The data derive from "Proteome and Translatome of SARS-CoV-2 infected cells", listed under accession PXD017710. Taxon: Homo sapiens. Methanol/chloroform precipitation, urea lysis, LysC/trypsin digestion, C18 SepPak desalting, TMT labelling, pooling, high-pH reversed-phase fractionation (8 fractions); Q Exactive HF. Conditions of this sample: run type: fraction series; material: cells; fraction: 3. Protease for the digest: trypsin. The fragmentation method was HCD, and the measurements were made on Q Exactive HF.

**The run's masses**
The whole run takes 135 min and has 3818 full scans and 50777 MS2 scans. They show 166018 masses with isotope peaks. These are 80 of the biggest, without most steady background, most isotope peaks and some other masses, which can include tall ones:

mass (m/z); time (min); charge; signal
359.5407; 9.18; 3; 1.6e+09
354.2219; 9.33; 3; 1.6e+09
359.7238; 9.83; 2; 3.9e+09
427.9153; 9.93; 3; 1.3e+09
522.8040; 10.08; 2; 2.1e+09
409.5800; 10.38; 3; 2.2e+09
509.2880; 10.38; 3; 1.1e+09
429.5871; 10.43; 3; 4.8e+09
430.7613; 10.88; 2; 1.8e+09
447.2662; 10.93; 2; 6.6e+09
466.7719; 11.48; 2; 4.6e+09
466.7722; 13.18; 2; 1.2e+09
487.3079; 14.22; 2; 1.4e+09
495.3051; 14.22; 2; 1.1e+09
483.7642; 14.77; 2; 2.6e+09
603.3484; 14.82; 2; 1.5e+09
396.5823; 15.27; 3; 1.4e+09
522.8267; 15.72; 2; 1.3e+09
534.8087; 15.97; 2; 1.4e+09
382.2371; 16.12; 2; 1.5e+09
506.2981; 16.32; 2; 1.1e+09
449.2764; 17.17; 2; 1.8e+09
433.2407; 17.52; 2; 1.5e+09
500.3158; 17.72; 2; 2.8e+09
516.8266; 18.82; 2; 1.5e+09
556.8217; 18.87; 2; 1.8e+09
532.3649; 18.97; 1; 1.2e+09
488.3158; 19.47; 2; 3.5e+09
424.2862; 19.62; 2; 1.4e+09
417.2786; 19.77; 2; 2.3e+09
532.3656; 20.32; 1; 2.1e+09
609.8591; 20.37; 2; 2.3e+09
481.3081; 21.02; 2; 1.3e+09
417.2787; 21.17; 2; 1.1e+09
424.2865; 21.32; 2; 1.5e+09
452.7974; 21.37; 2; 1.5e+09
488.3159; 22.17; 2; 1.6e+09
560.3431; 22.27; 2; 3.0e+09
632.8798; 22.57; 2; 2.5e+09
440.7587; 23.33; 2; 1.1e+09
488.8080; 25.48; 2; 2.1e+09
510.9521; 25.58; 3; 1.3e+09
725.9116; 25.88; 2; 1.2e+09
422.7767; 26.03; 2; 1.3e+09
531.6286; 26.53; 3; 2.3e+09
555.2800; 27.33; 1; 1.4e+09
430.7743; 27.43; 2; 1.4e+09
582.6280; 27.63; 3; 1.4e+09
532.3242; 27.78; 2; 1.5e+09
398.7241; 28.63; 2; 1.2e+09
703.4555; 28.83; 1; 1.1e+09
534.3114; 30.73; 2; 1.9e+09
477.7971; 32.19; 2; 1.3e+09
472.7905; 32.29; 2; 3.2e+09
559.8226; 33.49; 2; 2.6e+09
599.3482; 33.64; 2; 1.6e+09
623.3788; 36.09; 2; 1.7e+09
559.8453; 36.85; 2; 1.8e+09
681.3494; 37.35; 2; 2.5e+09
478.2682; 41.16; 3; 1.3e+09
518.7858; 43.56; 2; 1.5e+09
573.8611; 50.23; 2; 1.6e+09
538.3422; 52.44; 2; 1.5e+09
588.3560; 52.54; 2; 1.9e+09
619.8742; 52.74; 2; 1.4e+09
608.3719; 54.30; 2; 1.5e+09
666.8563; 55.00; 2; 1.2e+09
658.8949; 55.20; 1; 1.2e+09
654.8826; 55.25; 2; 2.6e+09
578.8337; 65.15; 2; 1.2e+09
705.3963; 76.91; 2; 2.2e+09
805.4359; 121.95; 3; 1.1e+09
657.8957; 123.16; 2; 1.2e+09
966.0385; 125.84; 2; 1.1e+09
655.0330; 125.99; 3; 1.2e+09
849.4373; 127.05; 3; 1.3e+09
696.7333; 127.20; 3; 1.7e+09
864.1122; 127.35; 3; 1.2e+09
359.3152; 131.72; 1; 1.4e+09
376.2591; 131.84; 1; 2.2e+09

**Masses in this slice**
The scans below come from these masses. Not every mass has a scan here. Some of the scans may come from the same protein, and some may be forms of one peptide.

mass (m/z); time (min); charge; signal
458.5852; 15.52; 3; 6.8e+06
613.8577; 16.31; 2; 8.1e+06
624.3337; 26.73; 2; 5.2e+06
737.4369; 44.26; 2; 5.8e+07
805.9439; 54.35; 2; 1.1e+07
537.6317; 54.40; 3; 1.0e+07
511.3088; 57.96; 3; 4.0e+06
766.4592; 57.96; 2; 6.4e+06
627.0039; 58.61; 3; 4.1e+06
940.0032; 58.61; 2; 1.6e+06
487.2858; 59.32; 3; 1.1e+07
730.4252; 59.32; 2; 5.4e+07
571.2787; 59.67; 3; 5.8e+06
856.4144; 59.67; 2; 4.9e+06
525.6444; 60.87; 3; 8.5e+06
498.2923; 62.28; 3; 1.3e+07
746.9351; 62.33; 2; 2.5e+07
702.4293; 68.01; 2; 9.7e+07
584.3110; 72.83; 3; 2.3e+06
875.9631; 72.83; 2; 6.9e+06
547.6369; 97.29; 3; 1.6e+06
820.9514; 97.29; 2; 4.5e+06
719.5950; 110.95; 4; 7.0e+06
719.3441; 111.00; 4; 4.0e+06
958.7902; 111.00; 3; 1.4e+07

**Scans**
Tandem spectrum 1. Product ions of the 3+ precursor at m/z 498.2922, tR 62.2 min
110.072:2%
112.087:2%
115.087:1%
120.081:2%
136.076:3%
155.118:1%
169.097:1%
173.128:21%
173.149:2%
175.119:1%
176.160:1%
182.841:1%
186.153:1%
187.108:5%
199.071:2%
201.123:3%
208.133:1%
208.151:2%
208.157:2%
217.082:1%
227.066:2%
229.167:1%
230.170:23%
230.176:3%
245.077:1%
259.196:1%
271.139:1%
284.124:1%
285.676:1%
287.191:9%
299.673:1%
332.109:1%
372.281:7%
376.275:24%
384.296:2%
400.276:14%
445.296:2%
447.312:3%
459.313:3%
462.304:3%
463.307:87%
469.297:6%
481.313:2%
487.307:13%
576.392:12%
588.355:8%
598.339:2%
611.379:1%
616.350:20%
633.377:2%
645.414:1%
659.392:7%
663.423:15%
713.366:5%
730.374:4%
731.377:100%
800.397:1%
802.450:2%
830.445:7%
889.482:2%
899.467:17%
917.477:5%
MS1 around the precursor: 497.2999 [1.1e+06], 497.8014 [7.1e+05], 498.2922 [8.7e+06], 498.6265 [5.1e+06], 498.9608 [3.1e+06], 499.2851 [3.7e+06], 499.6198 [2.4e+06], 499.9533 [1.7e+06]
Fragment assignments: 376.275 [y1 +K(tmt)] | 463.307 [y2 +S] | 576.392 [y3 +I] | 663.423 [y4 +S] | 287.191 [b1 +(tmt)-G] | 400.276 [b2 +L] | 487.307 [b3 +S] | 616.350 [b4 +E] | 731.377 [b5 +D] | 830.445 [b6 +V] | 917.477 [b7 +S] | 445.296 [y2-H2O] | 645.414 [y4-H2O] | 469.297 [b3-H2O] | 598.339 [b4-H2O] | 713.366 [b5-H2O] | 899.467 [b7-H2O] | 259.196 [a1] | 372.281 [a2] | 459.313 [a3] | 588.355 [a4] | 802.450 [a6] | 889.482 [a7] | 169.097 [int(VS-H2O)] | 173.128 [int(LS-CO)] | 187.108 [int(VS)] | 199.071 [int(SE-H2O)] | 201.123 [int(LS)] | 217.082 [int(SE)] | 227.066 [int(ED-H2O)] | 245.077 [int(ED)] | 332.109 [int(SED)] | 230.170 [intact tag]
Possible sequences: {"(tmt)-GLSEDVSISK(tmt)": "99%"}
From: 116 kDa U5 small nuclear ribonucleoprotein component (EFTUD2, Q15029)

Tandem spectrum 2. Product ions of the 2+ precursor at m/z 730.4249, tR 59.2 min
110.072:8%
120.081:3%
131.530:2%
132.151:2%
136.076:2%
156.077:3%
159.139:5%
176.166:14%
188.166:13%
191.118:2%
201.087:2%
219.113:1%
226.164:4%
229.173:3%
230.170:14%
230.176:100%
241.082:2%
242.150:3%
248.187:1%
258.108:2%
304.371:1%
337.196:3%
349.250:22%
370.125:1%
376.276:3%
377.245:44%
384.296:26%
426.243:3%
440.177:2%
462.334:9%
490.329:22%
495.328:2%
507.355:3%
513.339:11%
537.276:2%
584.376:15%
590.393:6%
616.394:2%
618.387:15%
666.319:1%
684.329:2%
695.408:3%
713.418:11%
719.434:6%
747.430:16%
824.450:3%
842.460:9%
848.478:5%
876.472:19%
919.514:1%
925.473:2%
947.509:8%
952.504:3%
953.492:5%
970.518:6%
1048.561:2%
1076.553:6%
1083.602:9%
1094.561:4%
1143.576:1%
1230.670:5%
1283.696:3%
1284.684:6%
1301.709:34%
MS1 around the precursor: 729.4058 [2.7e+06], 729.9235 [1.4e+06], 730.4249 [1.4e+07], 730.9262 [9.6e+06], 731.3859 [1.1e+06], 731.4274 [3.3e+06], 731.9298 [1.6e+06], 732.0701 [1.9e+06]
Fragment assignments: 376.276 [y1 +K(tmt)] | 970.518 [y6] | 1083.602 [y7 +L] | 377.245 [b1 +(tmt)-F] | 490.329 [b2 +L] | 618.387 [b3 +Q] | 842.460 [b5 +HS] | 952.504 [y6-H2O] | 953.492 [y6-NH3] | 824.450 [b5-H2O] | 349.250 [a1] | 462.334 [a2] | 590.393 [a3] | 110.072 [immonium H] | 120.081 [immonium F] | 230.170 [intact tag]
Possible sequences: {"(tmt)-FLQHSNQK(tmt)": "95%"}
From: Sterol regulatory element-binding protein 1 (SREBF1, P36956)

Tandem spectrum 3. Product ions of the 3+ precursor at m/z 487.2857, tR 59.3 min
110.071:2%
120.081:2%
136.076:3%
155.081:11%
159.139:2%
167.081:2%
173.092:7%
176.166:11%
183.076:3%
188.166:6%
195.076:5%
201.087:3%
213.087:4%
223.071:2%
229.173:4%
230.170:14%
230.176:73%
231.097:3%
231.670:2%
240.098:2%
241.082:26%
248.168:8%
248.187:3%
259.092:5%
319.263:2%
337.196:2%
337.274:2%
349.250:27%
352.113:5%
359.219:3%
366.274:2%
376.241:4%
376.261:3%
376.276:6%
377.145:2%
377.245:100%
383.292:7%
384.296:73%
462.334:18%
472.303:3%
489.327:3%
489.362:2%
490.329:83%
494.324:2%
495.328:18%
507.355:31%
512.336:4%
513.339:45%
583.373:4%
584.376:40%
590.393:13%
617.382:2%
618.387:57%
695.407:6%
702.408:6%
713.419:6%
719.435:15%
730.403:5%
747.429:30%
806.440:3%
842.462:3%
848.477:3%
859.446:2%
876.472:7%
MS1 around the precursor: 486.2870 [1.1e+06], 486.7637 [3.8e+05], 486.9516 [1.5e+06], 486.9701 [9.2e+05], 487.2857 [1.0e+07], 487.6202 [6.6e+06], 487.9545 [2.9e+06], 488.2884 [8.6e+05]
Same neutral mass as scan 2, at another charge and at about the same time. Recurring here: that scan's b1, b2, b3, b5 and y1.
Fragment assignments: 376.276 [y1 +K(tmt)] | 377.245 [b1 +(tmt)-F] | 490.329 [b2 +L] | 618.387 [b3 +Q] | 842.462 [b5 +HS] | 472.303 [b2-H2O] | 349.250 [a1] | 462.334 [a2] | 590.393 [a3] | 110.071 [immonium H] | 120.081 [immonium F] | 230.170 [intact tag]
Possible sequences: {"(tmt)-FLQHSNQK(tmt)": "90%"}
From: Sterol regulatory element-binding protein 1 (SREBF1, P36956)

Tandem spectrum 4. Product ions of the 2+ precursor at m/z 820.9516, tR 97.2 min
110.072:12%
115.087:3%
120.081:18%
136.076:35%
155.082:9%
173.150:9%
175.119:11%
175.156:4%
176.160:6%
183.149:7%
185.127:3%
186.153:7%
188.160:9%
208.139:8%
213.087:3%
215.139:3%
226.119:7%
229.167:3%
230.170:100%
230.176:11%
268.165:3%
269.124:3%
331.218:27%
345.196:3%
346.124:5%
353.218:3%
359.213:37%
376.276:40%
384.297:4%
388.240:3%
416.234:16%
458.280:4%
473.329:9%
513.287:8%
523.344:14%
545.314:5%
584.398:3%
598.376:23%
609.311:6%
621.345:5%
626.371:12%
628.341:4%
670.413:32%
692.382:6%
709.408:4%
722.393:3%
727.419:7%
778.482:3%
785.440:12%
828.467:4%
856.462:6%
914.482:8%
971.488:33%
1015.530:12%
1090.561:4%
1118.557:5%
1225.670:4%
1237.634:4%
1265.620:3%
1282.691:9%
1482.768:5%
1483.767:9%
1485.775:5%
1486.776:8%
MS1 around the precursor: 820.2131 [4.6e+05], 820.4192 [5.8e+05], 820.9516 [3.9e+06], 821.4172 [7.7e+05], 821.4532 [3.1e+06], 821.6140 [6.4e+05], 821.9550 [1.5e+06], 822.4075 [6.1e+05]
Fragment assignments: 376.276 [y1 +K(tmt)] | 523.344 [y2 +F] | 670.413 [y3 +F] | 785.440 [y4 +D] | 914.482 [y5 +E] | 1015.530 [y6 +T] | 1225.670 [y8 +PI] | 1282.691 [y9 +G] | 359.213 [b1 +(tmt)-E] | 416.234 [b2 +G] | 513.287 [b3 +P] | 626.371 [b4 +I] | 727.419 [b5 +T] | 856.462 [b6 +E] | 971.488 [b7 +D] | 1118.557 [b8 +F] | 1265.620 [b9 +F] | 709.408 [b5-H2O] | 331.218 [a1] | 388.240 [a2] | 598.376 [a4] | 828.467 [a6] | 1090.561 [a8] | 1237.634 [a9] | 155.082 [int(GP)] | 215.139 [int(IT)] | 268.165 [int(GPI)] | 346.124 [int(TED)] | 120.081 [immonium F] | 230.170 [intact tag]
Possible sequences: {"(tmt)-EGPITEDFFK(tmt)": "99%"}
From: Conserved oligomeric Golgi complex subunit 6 (COG6, Q9Y2V7)

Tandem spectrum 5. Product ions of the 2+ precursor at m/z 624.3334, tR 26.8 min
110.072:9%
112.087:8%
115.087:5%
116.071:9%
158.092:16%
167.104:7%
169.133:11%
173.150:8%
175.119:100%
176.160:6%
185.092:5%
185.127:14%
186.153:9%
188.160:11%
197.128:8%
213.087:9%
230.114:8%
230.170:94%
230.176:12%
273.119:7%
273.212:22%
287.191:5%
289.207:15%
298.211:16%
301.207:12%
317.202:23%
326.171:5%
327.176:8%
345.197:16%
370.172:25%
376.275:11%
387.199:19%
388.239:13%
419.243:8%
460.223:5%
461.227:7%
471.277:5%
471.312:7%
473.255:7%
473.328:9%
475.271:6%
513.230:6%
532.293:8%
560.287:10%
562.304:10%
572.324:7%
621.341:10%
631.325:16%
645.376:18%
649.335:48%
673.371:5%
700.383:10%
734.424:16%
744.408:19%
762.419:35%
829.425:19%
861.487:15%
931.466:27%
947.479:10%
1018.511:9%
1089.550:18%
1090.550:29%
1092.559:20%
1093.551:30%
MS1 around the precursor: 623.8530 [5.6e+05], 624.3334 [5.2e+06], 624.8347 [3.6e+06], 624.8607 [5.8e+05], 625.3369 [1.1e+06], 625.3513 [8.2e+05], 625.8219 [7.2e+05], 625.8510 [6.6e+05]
Fragment assignments: 175.119 [y1 +R] | 419.243 [y3 +ML] | 931.466 [y8] | 317.202 [b1 +(tmt)-S] | 471.277 [b3 +PG] | 572.324 [b4 +T] | 700.383 [b5 +Q] | 829.425 [b6 +E] | 158.092 [y1-NH3] | 289.207 [a1] | 513.230 [int(PGTQE)] | 112.087 [immonium R-NH3] | 230.170 [intact tag]
Possible sequences: {"(tmt)-SPGTQEMLR": "98%"}
From: DNA-directed RNA polymerase I subunit RPA1 (POLR1A, O95602)
Probable second peptide in the scan: (tmt)-ASSSSLVPDR [z=2] - 387.199 [y3] | 388.239 [b2] | 475.271 [b3] | 562.304 [b4] | 649.335 [b5] | 762.419 [b6] | 861.487 [b7] | 947.479 [y9]

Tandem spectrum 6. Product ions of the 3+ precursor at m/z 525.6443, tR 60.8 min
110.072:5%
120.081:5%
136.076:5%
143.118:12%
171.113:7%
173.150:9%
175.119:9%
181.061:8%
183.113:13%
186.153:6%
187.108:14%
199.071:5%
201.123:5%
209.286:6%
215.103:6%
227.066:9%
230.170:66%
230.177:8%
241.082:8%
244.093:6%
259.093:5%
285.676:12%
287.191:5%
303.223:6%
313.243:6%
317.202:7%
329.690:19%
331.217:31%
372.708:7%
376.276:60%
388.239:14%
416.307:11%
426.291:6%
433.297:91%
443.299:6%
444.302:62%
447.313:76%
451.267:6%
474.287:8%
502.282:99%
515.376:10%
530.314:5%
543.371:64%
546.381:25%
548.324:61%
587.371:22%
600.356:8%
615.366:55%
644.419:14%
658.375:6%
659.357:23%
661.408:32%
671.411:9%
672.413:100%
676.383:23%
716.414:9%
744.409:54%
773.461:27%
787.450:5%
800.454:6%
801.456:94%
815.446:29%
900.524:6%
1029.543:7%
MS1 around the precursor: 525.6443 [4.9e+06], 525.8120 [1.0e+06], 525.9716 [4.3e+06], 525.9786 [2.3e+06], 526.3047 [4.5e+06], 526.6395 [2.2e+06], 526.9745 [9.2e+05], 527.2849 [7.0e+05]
Fragment assignments: 376.276 [y1 +K(tmt)] | 447.313 [y2 +A] | 546.381 [y3 +V] | 661.408 [y4 +D] | 317.202 [b1 +(tmt)-S] | 388.239 [b2 +A] | 502.282 [b3 +N] | 615.366 [b4 +I] | 744.409 [b5 +E] | 815.446 [b6 +A] | 1029.543 [b8 +VD] | 474.287 [a3] | 587.371 [a4] | 716.414 [a5] | 787.450 [a6] | 230.170 [intact tag]
Possible sequences: {"(tmt)-SANIEAVDVAK(tmt)": "99%"}
From: Glycine dehydrogenase (decarboxylating), mitochondrial (GLDC, P23378)

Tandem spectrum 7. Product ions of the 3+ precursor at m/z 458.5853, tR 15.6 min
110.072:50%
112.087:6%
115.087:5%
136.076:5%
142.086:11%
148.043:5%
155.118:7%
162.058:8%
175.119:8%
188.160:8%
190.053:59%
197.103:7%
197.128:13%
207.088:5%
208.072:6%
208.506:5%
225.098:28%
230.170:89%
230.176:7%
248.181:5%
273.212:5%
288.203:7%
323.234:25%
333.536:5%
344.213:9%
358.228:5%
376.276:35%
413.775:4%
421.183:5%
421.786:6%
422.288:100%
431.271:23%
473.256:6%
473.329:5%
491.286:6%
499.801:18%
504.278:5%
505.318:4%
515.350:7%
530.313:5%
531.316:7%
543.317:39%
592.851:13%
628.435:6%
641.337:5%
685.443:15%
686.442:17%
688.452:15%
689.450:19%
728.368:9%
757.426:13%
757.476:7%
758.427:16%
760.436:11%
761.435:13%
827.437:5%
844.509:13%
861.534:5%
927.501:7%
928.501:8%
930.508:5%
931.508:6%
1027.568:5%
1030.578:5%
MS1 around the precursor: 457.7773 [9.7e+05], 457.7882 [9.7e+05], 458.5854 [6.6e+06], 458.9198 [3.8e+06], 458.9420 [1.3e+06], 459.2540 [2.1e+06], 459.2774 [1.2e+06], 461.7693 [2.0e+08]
Fragment assignments: 376.276 [y1 +K(tmt)] | 323.234 [y3^2 +LR] | 861.534 [y5 +SE] | 431.271 [y5^2] | 499.801 [y6^2 +H] | 333.536 [y6^3] | 543.317 [y7^2 +S] | 592.851 [y8^2 +V] | 190.053 [b1 +(ac)-M(ox)] | 515.350 [y2-NH3] | 628.435 [y3-NH3] | 757.476 [y4-NH3] | 844.509 [y5-NH3] | 491.286 [y6-NH3^2] | 162.058 [a1] | 110.072 [immonium H] | 112.087 [immonium R-NH3] | 230.170 [intact tag]
Possible sequences: {"(ac)-M(ox)VSHSELRK(tmt)": "99%"}
From: Phosphoserine phosphatase (PSPH, P78330)

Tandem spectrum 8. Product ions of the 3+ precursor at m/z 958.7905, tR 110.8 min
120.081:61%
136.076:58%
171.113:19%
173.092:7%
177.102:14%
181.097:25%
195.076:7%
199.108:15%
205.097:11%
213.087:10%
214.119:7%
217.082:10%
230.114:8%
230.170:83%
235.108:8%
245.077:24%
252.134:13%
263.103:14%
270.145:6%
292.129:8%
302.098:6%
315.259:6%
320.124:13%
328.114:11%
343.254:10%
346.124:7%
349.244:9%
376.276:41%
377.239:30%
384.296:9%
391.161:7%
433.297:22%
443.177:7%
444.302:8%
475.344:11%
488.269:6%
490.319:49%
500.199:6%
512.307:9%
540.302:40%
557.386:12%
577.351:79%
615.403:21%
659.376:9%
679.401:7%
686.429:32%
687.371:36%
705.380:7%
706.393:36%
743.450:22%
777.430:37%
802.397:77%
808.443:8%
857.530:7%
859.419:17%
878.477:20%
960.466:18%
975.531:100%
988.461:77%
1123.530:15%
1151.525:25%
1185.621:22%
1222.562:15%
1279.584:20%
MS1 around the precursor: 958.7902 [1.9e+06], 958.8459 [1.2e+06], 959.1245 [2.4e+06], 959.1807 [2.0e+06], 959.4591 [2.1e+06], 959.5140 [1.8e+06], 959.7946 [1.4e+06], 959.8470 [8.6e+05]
Fragment assignments: 376.276 [y1 +K(tmt)] | 433.297 [y2 +G] | 490.319 [y3 +G] | 577.351 [y4 +S] | 706.393 [y5 +E] | 777.430 [y6 +A] | 878.477 [y7 +T] | 975.531 [y8 +P] | 488.269 [y8^2] | 377.239 [b1 +(tmt)-F] | 540.302 [b2 +Y] | 687.371 [b3 +F] | 802.397 [b4 +N(deam)] | 859.419 [b5 +G] | 988.461 [b6 +E] | 1151.525 [b7 +Y] | 1222.562 [b8 +A] | 1279.584 [b9 +G] | 349.244 [a1] | 512.307 [a2] | 659.376 [a3] | 960.466 [a6] | 1123.530 [a7] | 171.113 [int(PT-CO)] | 173.092 [int(TA)] | 177.102 [int(GF-CO)] | 181.097 [int(PT-H2O)] | 199.108 [int(PT)] | 205.097 [int(GF)] | 217.082 [int(ES)] | 230.114 [int(TQ)] | 235.108 [int(YA)] | 245.077 [int(DE)] | 252.134 [int(PTA-H2O)] | 263.103 [int(FN(deam))] | 270.145 [int(PTA)] | 292.129 [int(YAG)] | 302.098 [int(N(deam)GE)] | 320.124 [int(FN(deam)G)] | 328.114 [int(DET-H2O)] | 346.124 [int(DET)] | 391.161 [int(AGFD)] | 120.081 [immonium F] | 136.076 [immonium Y] | 230.170 [intact tag]
Possible sequences: {"(tmt)-FYFN(deam)GEYAGFDETQPTAESGGK(tmt)": "99%"}
From: Phosphoserine phosphatase (PSPH, P78330)

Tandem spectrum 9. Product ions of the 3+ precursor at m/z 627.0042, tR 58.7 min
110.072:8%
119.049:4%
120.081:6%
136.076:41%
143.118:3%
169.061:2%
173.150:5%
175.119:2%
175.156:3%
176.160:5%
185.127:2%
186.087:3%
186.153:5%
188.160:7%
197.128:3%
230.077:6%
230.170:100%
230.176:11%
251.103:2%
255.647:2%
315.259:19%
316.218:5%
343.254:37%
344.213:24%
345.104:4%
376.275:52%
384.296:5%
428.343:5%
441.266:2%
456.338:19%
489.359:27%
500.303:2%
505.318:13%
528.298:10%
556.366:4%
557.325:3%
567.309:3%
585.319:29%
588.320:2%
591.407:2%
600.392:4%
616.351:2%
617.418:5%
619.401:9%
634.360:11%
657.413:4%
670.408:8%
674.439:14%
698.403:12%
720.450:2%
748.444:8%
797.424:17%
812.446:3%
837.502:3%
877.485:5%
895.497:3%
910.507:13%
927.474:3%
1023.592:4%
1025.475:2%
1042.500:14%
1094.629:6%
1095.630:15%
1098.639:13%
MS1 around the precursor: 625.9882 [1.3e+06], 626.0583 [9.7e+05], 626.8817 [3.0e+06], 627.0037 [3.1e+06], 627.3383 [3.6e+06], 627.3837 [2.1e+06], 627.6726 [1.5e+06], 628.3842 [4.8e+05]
Fragment assignments: 376.275 [y1 +K(tmt)] | 489.359 [y2 +L] | 617.418 [y3 +Q] | 674.439 [y4 +G] | 837.502 [y5 +Y] | 344.213 [b1 +(tmt)-N] | 441.266 [b2 +P] | 528.298 [b3 +S] | 585.319 [b4 +G] | 698.403 [b5 +I] | 812.446 [b6 +N] | 927.474 [b7 +D] | 1042.500 [b8 +D] | 600.392 [y3-NH3] | 657.413 [y4-NH3] | 567.309 [b4-H2O] | 1025.475 [b8-NH3] | 316.218 [a1] | 500.303 [a3] | 557.325 [a4] | 670.408 [a5] | 345.104 [int(NDD)] | 136.076 [immonium Y] | 230.170 [intact tag]
Possible sequences: {"(tmt)-NPSGINDDYGQLK(tmt)": "99%"}
From: Nibrin (NBN, O60934)

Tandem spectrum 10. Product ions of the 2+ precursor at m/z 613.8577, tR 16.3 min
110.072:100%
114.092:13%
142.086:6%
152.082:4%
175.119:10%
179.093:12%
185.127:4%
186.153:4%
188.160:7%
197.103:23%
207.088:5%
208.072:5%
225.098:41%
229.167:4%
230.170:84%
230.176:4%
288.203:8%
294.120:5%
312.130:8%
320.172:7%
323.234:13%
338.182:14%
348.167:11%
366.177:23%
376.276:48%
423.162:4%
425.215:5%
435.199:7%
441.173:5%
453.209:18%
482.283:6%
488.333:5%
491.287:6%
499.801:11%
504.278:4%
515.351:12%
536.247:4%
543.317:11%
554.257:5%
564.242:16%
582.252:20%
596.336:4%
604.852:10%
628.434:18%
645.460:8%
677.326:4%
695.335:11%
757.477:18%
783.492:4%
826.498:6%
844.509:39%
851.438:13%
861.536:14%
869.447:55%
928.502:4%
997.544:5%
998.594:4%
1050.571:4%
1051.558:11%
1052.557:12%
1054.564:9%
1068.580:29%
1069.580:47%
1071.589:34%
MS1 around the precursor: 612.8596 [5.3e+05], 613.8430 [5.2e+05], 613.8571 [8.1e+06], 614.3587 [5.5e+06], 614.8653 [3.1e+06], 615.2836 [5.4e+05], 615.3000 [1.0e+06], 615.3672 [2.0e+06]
Against scan 7, this peptide measures about 147.03 Da lighter. Shared peaks include that scan's y1, y5, y6^2 and y7^2.
Fragment assignments: 376.276 [y1 +K(tmt)] | 645.460 [y3 +LR] | 861.536 [y5 +SE] | 998.594 [y6 +H] | 499.801 [y6^2] | 543.317 [y7^2 +S] | 142.086 [b1 +(ac)-V] | 366.177 [b3 +SH] | 453.209 [b4 +S] | 582.252 [b5 +E] | 695.335 [b6 +L] | 851.438 [b7 +R] | 515.351 [y2-NH3] | 628.434 [y3-NH3] | 757.477 [y4-NH3] | 844.509 [y5-NH3] | 491.287 [y6-NH3^2] | 435.199 [b4-H2O] | 564.242 [b5-H2O] | 677.326 [b6-H2O] | 114.092 [a1] | 338.182 [a3] | 425.215 [a4] | 554.257 [a5] | 604.852 [parent-H2O^2] | 197.103 [int(SH-CO)] | 207.088 [int(SH-H2O)] | 225.098 [int(SH)] | 294.120 [int(SHS-H2O)] | 312.130 [int(SHS)] | 441.173 [int(SHSE)] | 110.072 [immonium H] | 230.170 [intact tag]
Possible sequences: {"(ac)-VSHSELRK(tmt)": "99%"}
From: Phosphoserine phosphatase (PSPH, P78330)

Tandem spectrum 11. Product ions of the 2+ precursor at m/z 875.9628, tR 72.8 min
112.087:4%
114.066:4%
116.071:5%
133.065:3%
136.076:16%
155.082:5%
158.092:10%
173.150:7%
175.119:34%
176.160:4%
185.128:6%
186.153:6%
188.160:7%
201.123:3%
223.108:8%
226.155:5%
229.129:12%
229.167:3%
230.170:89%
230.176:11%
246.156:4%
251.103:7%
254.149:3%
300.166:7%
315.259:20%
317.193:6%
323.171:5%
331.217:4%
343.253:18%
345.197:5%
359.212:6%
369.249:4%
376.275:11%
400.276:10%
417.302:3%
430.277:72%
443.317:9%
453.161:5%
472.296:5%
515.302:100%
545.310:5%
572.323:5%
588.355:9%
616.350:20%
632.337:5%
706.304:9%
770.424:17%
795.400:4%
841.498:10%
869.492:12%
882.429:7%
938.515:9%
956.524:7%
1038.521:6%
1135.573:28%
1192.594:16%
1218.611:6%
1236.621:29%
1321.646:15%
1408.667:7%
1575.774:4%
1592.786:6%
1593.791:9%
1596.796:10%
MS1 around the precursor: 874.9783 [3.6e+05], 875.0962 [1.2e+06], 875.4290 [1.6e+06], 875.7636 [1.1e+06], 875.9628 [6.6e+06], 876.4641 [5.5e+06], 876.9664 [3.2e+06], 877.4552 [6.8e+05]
Fragment assignments: 175.119 [y1 +R] | 246.156 [y2 +A] | 317.193 [y3 +A] | 430.277 [y4 +I] | 545.310 [y5 +D] | 632.337 [y6 +S] | 795.400 [y7 +Y] | 882.429 [y8 +S] | 1038.521 [y10 +GV] | 1135.573 [y11 +P] | 1236.621 [y12 +T] | 1408.667 [y14 +GD] | 343.253 [b1 +(tmt)-L] | 400.276 [b2 +G] | 515.302 [b3 +D] | 616.350 [b4 +T] | 770.424 [b6 +PG] | 869.492 [b7 +V] | 956.524 [b8 +S] | 1321.646 [b11 +YSD] | 158.092 [y1-NH3] | 229.129 [y2-NH3] | 300.166 [y3-NH3] | 1218.611 [y12-H2O] | 938.515 [b8-H2O] | 315.259 [a1] | 588.355 [a4] | 841.498 [a7] | 155.082 [int(PG)] | 185.128 [int(IA)] | 223.108 [int(SY-CO)] | 251.103 [int(SY)] | 254.149 [int(PGV)] | 453.161 [int(SYSD)] | 112.087 [immonium R-NH3] | 136.076 [immonium Y] | 230.170 [intact tag]
Possible sequences: {"(tmt)-LGDTPGVSYSDIAAR": "99%"}
From: Vacuolar protein sorting-associated protein 16 homolog (VPS16, Q9H269)

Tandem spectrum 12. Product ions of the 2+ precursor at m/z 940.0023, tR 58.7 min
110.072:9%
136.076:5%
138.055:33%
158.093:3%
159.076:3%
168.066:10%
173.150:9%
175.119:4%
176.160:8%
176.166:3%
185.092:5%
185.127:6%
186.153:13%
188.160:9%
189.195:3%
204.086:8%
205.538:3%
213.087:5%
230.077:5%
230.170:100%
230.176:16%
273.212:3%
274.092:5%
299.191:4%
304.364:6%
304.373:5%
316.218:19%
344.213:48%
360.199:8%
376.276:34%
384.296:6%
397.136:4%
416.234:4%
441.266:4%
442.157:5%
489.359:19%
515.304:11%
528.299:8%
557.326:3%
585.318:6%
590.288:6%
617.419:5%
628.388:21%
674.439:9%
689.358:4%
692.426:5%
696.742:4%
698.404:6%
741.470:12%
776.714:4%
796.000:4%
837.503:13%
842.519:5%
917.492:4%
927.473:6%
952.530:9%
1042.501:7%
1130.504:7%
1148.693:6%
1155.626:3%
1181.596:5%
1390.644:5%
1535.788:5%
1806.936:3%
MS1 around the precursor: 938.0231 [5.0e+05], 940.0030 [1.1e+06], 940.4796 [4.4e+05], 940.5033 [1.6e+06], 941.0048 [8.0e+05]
Same neutral mass as scan 9, at another charge and at about the same time. Shared peaks include scan 9's b5, b7, b8, y1, y2, y3, y4 and y5.
Fragment assignments: 376.276 [y1 +K(tmt)] | 489.359 [y2 +L] | 617.419 [y3 +Q] | 674.439 [y4 +G] | 837.503 [y5 +Y] | 952.530 [y6 +D] | 1181.596 [y8 +ND] | 1535.788 [y12] | 344.213 [b1 +(tmt)-N] | 441.266 [b2 +P] | 528.299 [b3 +S] | 585.318 [b4 +G] | 698.404 [b5 +I] | 927.473 [b7 +ND] | 1042.501 [b8 +D] | 1390.644 [b11 +YGQ] | 316.218 [a1] | 557.326 [a4] | 136.076 [immonium Y] | 230.170 [intact tag]
Possible sequences: {"(tmt)-NPSGINDDYGQLK(tmt)": "99%"}
From: Nibrin (NBN, O60934)

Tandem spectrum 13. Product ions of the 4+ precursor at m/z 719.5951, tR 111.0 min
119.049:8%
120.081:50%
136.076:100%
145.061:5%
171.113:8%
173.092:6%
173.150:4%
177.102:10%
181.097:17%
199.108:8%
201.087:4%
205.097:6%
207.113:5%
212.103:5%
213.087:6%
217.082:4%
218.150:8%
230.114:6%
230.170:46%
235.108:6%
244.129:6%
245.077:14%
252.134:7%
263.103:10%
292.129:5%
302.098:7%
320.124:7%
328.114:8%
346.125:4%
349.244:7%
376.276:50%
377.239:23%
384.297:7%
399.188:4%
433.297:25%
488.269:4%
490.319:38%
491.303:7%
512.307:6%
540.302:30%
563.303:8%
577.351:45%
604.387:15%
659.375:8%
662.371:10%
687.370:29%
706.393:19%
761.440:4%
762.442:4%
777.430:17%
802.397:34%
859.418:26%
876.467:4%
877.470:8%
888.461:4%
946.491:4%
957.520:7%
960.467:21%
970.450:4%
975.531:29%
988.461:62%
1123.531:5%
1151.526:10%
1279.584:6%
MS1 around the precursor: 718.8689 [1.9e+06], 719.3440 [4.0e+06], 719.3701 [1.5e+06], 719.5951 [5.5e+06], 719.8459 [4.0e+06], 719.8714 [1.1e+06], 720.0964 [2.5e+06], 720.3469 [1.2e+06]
Fragment assignments: 376.276 [y1 +K(tmt)] | 433.297 [y2 +G] | 490.319 [y3 +G] | 577.351 [y4 +S] | 706.393 [y5 +E] | 777.430 [y6 +A] | 975.531 [y8 +PT] | 488.269 [y8^2] | 377.239 [b1 +(tmt)-F] | 540.302 [b2 +Y] | 687.370 [b3 +F] | 802.397 [b4 +N(deam)] | 859.418 [b5 +G] | 988.461 [b6 +E] | 1151.526 [b7 +Y] | 1279.584 [b9 +AG] | 957.520 [y8-H2O] | 970.450 [b6-H2O] | 349.244 [a1] | 512.307 [a2] | 659.375 [a3] | 960.467 [a6] | 1123.531 [a7] | 145.061 [int(SG)] | 171.113 [int(PT-CO)] | 173.092 [int(TA)] | 177.102 [int(GF-CO)] | 181.097 [int(PT-H2O)] | 199.108 [int(PT)] | 201.087 [int(AE)] | 205.097 [int(GF)] | 207.113 [int(YA-CO)] | 212.103 [int(TQ-H2O)] | 217.082 [int(ES)] | 230.114 [int(TQ)] | 235.108 [int(YA)] | 245.077 [int(DE)] | 263.103 [int(FN(deam))] | 292.129 [int(YAG)] | 302.098 [int(N(deam)GE)] | 320.124 [int(FN(deam)G)] | 328.114 [int(DET-H2O)] | 346.125 [int(DET)] | 399.188 [int(PTAE)] | 120.081 [immonium F] | 136.076 [immonium Y] | 230.170 [intact tag]
Possible sequences: {"(tmt)-FYFN(deam)GEYAGFDETQPTAESGGK(tmt) at M+1": "90%"}
From: Phosphoserine phosphatase (PSPH, P78330)

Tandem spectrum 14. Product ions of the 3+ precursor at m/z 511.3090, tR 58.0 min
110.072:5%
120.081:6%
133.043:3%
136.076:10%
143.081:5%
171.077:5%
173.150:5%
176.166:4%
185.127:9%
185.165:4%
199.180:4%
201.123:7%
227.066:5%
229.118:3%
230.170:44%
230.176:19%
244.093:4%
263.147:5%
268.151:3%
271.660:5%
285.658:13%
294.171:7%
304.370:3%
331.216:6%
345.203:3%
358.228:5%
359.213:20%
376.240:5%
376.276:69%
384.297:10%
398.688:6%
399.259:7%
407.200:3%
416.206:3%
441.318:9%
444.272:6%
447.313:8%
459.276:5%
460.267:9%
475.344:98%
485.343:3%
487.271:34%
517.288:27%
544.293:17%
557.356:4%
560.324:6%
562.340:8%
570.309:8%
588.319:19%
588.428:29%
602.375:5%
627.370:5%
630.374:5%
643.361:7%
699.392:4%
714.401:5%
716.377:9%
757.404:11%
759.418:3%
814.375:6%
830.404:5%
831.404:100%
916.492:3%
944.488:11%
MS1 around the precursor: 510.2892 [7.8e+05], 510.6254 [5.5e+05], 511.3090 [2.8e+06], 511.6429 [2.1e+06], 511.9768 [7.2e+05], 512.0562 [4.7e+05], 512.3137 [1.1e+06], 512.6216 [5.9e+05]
Fragment assignments: 376.276 [y1 +K(tmt)] | 475.344 [y2 +V] | 588.428 [y3 +I] | 359.213 [b1 +(tmt)-E] | 487.271 [b2 +Q] | 588.319 [b3 +T] | 716.377 [b4 +Q] | 831.404 [b5 +D] | 944.488 [b6 +L] | 570.309 [b3-H2O] | 814.375 [b5-NH3] | 331.216 [a1] | 459.276 [a2] | 560.324 [a3] | 916.492 [a6] | 201.123 [int(DL-CO)] | 229.118 [int(DL)] | 244.093 [int(QD)] | 230.170 [intact tag]
Possible sequences: {"(tmt)-EQTQDLIVK(tmt)": "99%"}
From: Conserved oligomeric Golgi complex subunit 6 (COG6, Q9Y2V7)

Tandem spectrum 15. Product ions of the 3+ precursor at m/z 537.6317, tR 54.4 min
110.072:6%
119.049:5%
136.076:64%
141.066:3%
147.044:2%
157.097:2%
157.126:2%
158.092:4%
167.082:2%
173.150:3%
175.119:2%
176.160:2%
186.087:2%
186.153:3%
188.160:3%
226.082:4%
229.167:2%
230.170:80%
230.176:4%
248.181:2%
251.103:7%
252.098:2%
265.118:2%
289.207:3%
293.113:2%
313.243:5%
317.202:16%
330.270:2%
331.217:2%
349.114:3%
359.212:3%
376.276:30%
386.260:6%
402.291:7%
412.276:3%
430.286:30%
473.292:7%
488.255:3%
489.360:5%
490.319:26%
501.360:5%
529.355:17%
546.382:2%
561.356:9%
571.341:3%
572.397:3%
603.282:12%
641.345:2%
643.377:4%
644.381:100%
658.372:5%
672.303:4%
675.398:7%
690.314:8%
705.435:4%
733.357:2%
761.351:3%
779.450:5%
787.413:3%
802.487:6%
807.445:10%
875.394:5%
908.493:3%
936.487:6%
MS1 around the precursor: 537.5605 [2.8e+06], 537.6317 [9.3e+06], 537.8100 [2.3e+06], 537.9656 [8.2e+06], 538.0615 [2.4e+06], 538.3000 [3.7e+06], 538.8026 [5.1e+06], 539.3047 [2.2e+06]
Fragment assignments: 376.276 [y1 +K(tmt)] | 490.319 [y2 +N] | 561.356 [y3 +A] | 675.398 [y4 +N] | 317.202 [b1 +(tmt)-S] | 430.286 [b2 +L] | 529.355 [b3 +V] | 644.381 [b4 +D] | 807.445 [b5 +Y] | 936.487 [b6 +E] | 473.292 [y2-NH3] | 658.372 [y4-NH3] | 787.413 [y5-NH3] | 412.276 [b2-H2O] | 289.207 [a1] | 402.291 [a2] | 501.360 [a3] | 779.450 [a5] | 908.493 [a6] | 158.092 [int(NA-CO)] | 186.087 [int(NA)] | 265.118 [int(YE-CO)] | 293.113 [int(YE)] | 136.076 [immonium Y] | 230.170 [intact tag]
Possible sequences: {"(tmt)-SLVDYENANK(tmt)": "99%"}
From: Sorting nexin-6 (SNX6, Q9UNH7)

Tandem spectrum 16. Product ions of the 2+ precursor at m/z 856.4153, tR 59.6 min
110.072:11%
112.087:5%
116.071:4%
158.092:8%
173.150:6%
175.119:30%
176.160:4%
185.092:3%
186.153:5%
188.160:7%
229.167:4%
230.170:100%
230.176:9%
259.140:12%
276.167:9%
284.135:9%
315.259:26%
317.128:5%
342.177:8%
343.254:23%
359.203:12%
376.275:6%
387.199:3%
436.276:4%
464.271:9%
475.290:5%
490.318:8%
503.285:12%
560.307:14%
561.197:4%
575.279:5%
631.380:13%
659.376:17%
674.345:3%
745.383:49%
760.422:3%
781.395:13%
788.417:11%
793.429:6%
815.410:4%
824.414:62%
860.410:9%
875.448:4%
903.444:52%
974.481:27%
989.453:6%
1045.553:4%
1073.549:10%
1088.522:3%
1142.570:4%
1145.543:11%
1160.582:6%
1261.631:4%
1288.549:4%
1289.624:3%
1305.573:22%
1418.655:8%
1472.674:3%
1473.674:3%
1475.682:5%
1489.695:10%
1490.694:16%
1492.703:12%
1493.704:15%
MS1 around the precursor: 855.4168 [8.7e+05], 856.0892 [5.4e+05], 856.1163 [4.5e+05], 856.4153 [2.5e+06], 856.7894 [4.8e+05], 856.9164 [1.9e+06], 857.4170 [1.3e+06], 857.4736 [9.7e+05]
Fragment assignments: 175.119 [y1 +R] | 276.167 [y2 +T] | 343.254 [b1 +(tmt)-I] | 503.285 [b2 +C(cam)] | 560.307 [b3 +G] | 659.376 [b4 +V] | 788.417 [b5 +E] | 903.444 [b6 +D] | 974.481 [b7 +A] | 1073.549 [b8 +V] | 1160.582 [b9 +S] | 1289.624 [b10 +E] | 158.092 [y1-NH3] | 259.140 [y2-NH3] | 359.203 [y3-CH4SO] | 575.279 [y5-CH4SO] | 674.345 [y6-CH4SO] | 745.383 [y7-CH4SO] | 860.410 [y8-CH4SO] | 989.453 [y9-CH4SO] | 1088.522 [y10-CH4SO] | 1145.543 [y11-CH4SO] | 1305.573 [y12-CH4SO] | 1142.570 [b9-H2O] | 1418.655 [b11-H2O] | 315.259 [a1] | 475.290 [a2] | 631.380 [a4] | 760.422 [a5] | 875.448 [a6] | 1045.553 [a8] | 1261.631 [a10] | 824.414 [parent-CH4SO^2] | 317.128 [int(C(cam)GV)] | 112.087 [immonium R-NH3] | 230.170 [intact tag]
Possible sequences: {"(tmt)-IC(cam)GVEDAVSEM(ox)TR": "99%"}
From: Phosphoserine phosphatase (PSPH, P78330)

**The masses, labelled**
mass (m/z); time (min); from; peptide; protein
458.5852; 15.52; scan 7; (ac)-M(ox)VSHSELRK(tmt); PSPH
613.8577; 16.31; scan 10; (ac)-VSHSELRK(tmt); PSPH
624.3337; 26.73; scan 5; (tmt)-SPGTQEMLR; POLR1A
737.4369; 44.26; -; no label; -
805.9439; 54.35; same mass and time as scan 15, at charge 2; (tmt)-SLVDYENANK(tmt); SNX6
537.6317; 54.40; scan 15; (tmt)-SLVDYENANK(tmt); SNX6
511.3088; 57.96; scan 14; (tmt)-EQTQDLIVK(tmt); COG6
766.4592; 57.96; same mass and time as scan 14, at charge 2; (tmt)-EQTQDLIVK(tmt); COG6
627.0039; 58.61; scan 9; (tmt)-NPSGINDDYGQLK(tmt); NBN
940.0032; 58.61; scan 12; (tmt)-NPSGINDDYGQLK(tmt); NBN
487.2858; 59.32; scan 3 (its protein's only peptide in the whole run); (tmt)-FLQHSNQK(tmt); SREBF1 (rests on one peptide)
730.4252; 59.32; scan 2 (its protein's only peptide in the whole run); (tmt)-FLQHSNQK(tmt); SREBF1 (rests on one peptide)
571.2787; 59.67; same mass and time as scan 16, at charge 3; (tmt)-IC(cam)GVEDAVSEM(ox)TR; PSPH
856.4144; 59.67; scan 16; (tmt)-IC(cam)GVEDAVSEM(ox)TR; PSPH
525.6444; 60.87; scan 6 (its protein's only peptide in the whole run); (tmt)-SANIEAVDVAK(tmt); GLDC (rests on one peptide)
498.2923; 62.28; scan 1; (tmt)-GLSEDVSISK(tmt); EFTUD2
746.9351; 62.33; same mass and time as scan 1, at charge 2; (tmt)-GLSEDVSISK(tmt); EFTUD2
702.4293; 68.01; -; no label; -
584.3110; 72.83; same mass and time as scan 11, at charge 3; (tmt)-LGDTPGVSYSDIAAR; VPS16
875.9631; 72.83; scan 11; (tmt)-LGDTPGVSYSDIAAR; VPS16
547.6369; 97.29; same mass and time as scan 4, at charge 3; (tmt)-EGPITEDFFK(tmt); COG6
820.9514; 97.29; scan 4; (tmt)-EGPITEDFFK(tmt); COG6
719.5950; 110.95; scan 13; (tmt)-FYFN(deam)GEYAGFDETQPTAESGGK(tmt) at M+1; PSPH
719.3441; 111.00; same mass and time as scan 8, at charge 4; (tmt)-FYFN(deam)GEYAGFDETQPTAESGGK(tmt); PSPH
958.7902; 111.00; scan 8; (tmt)-FYFN(deam)GEYAGFDETQPTAESGGK(tmt); PSPH

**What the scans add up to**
- Scans 4 and 14: 2 peptides of Conserved oligomeric Golgi complex subunit 6 (COG6, Q9Y2V7). These scans cover residues 127-135 and 175-184 of its 657 residues.
- Scans 7, 8, 10, 13 and 16: 4 peptides of Phosphoserine phosphatase (PSPH, P78330). These scans cover residues 1-9, 37-49 and 137-158 of its 225 residues.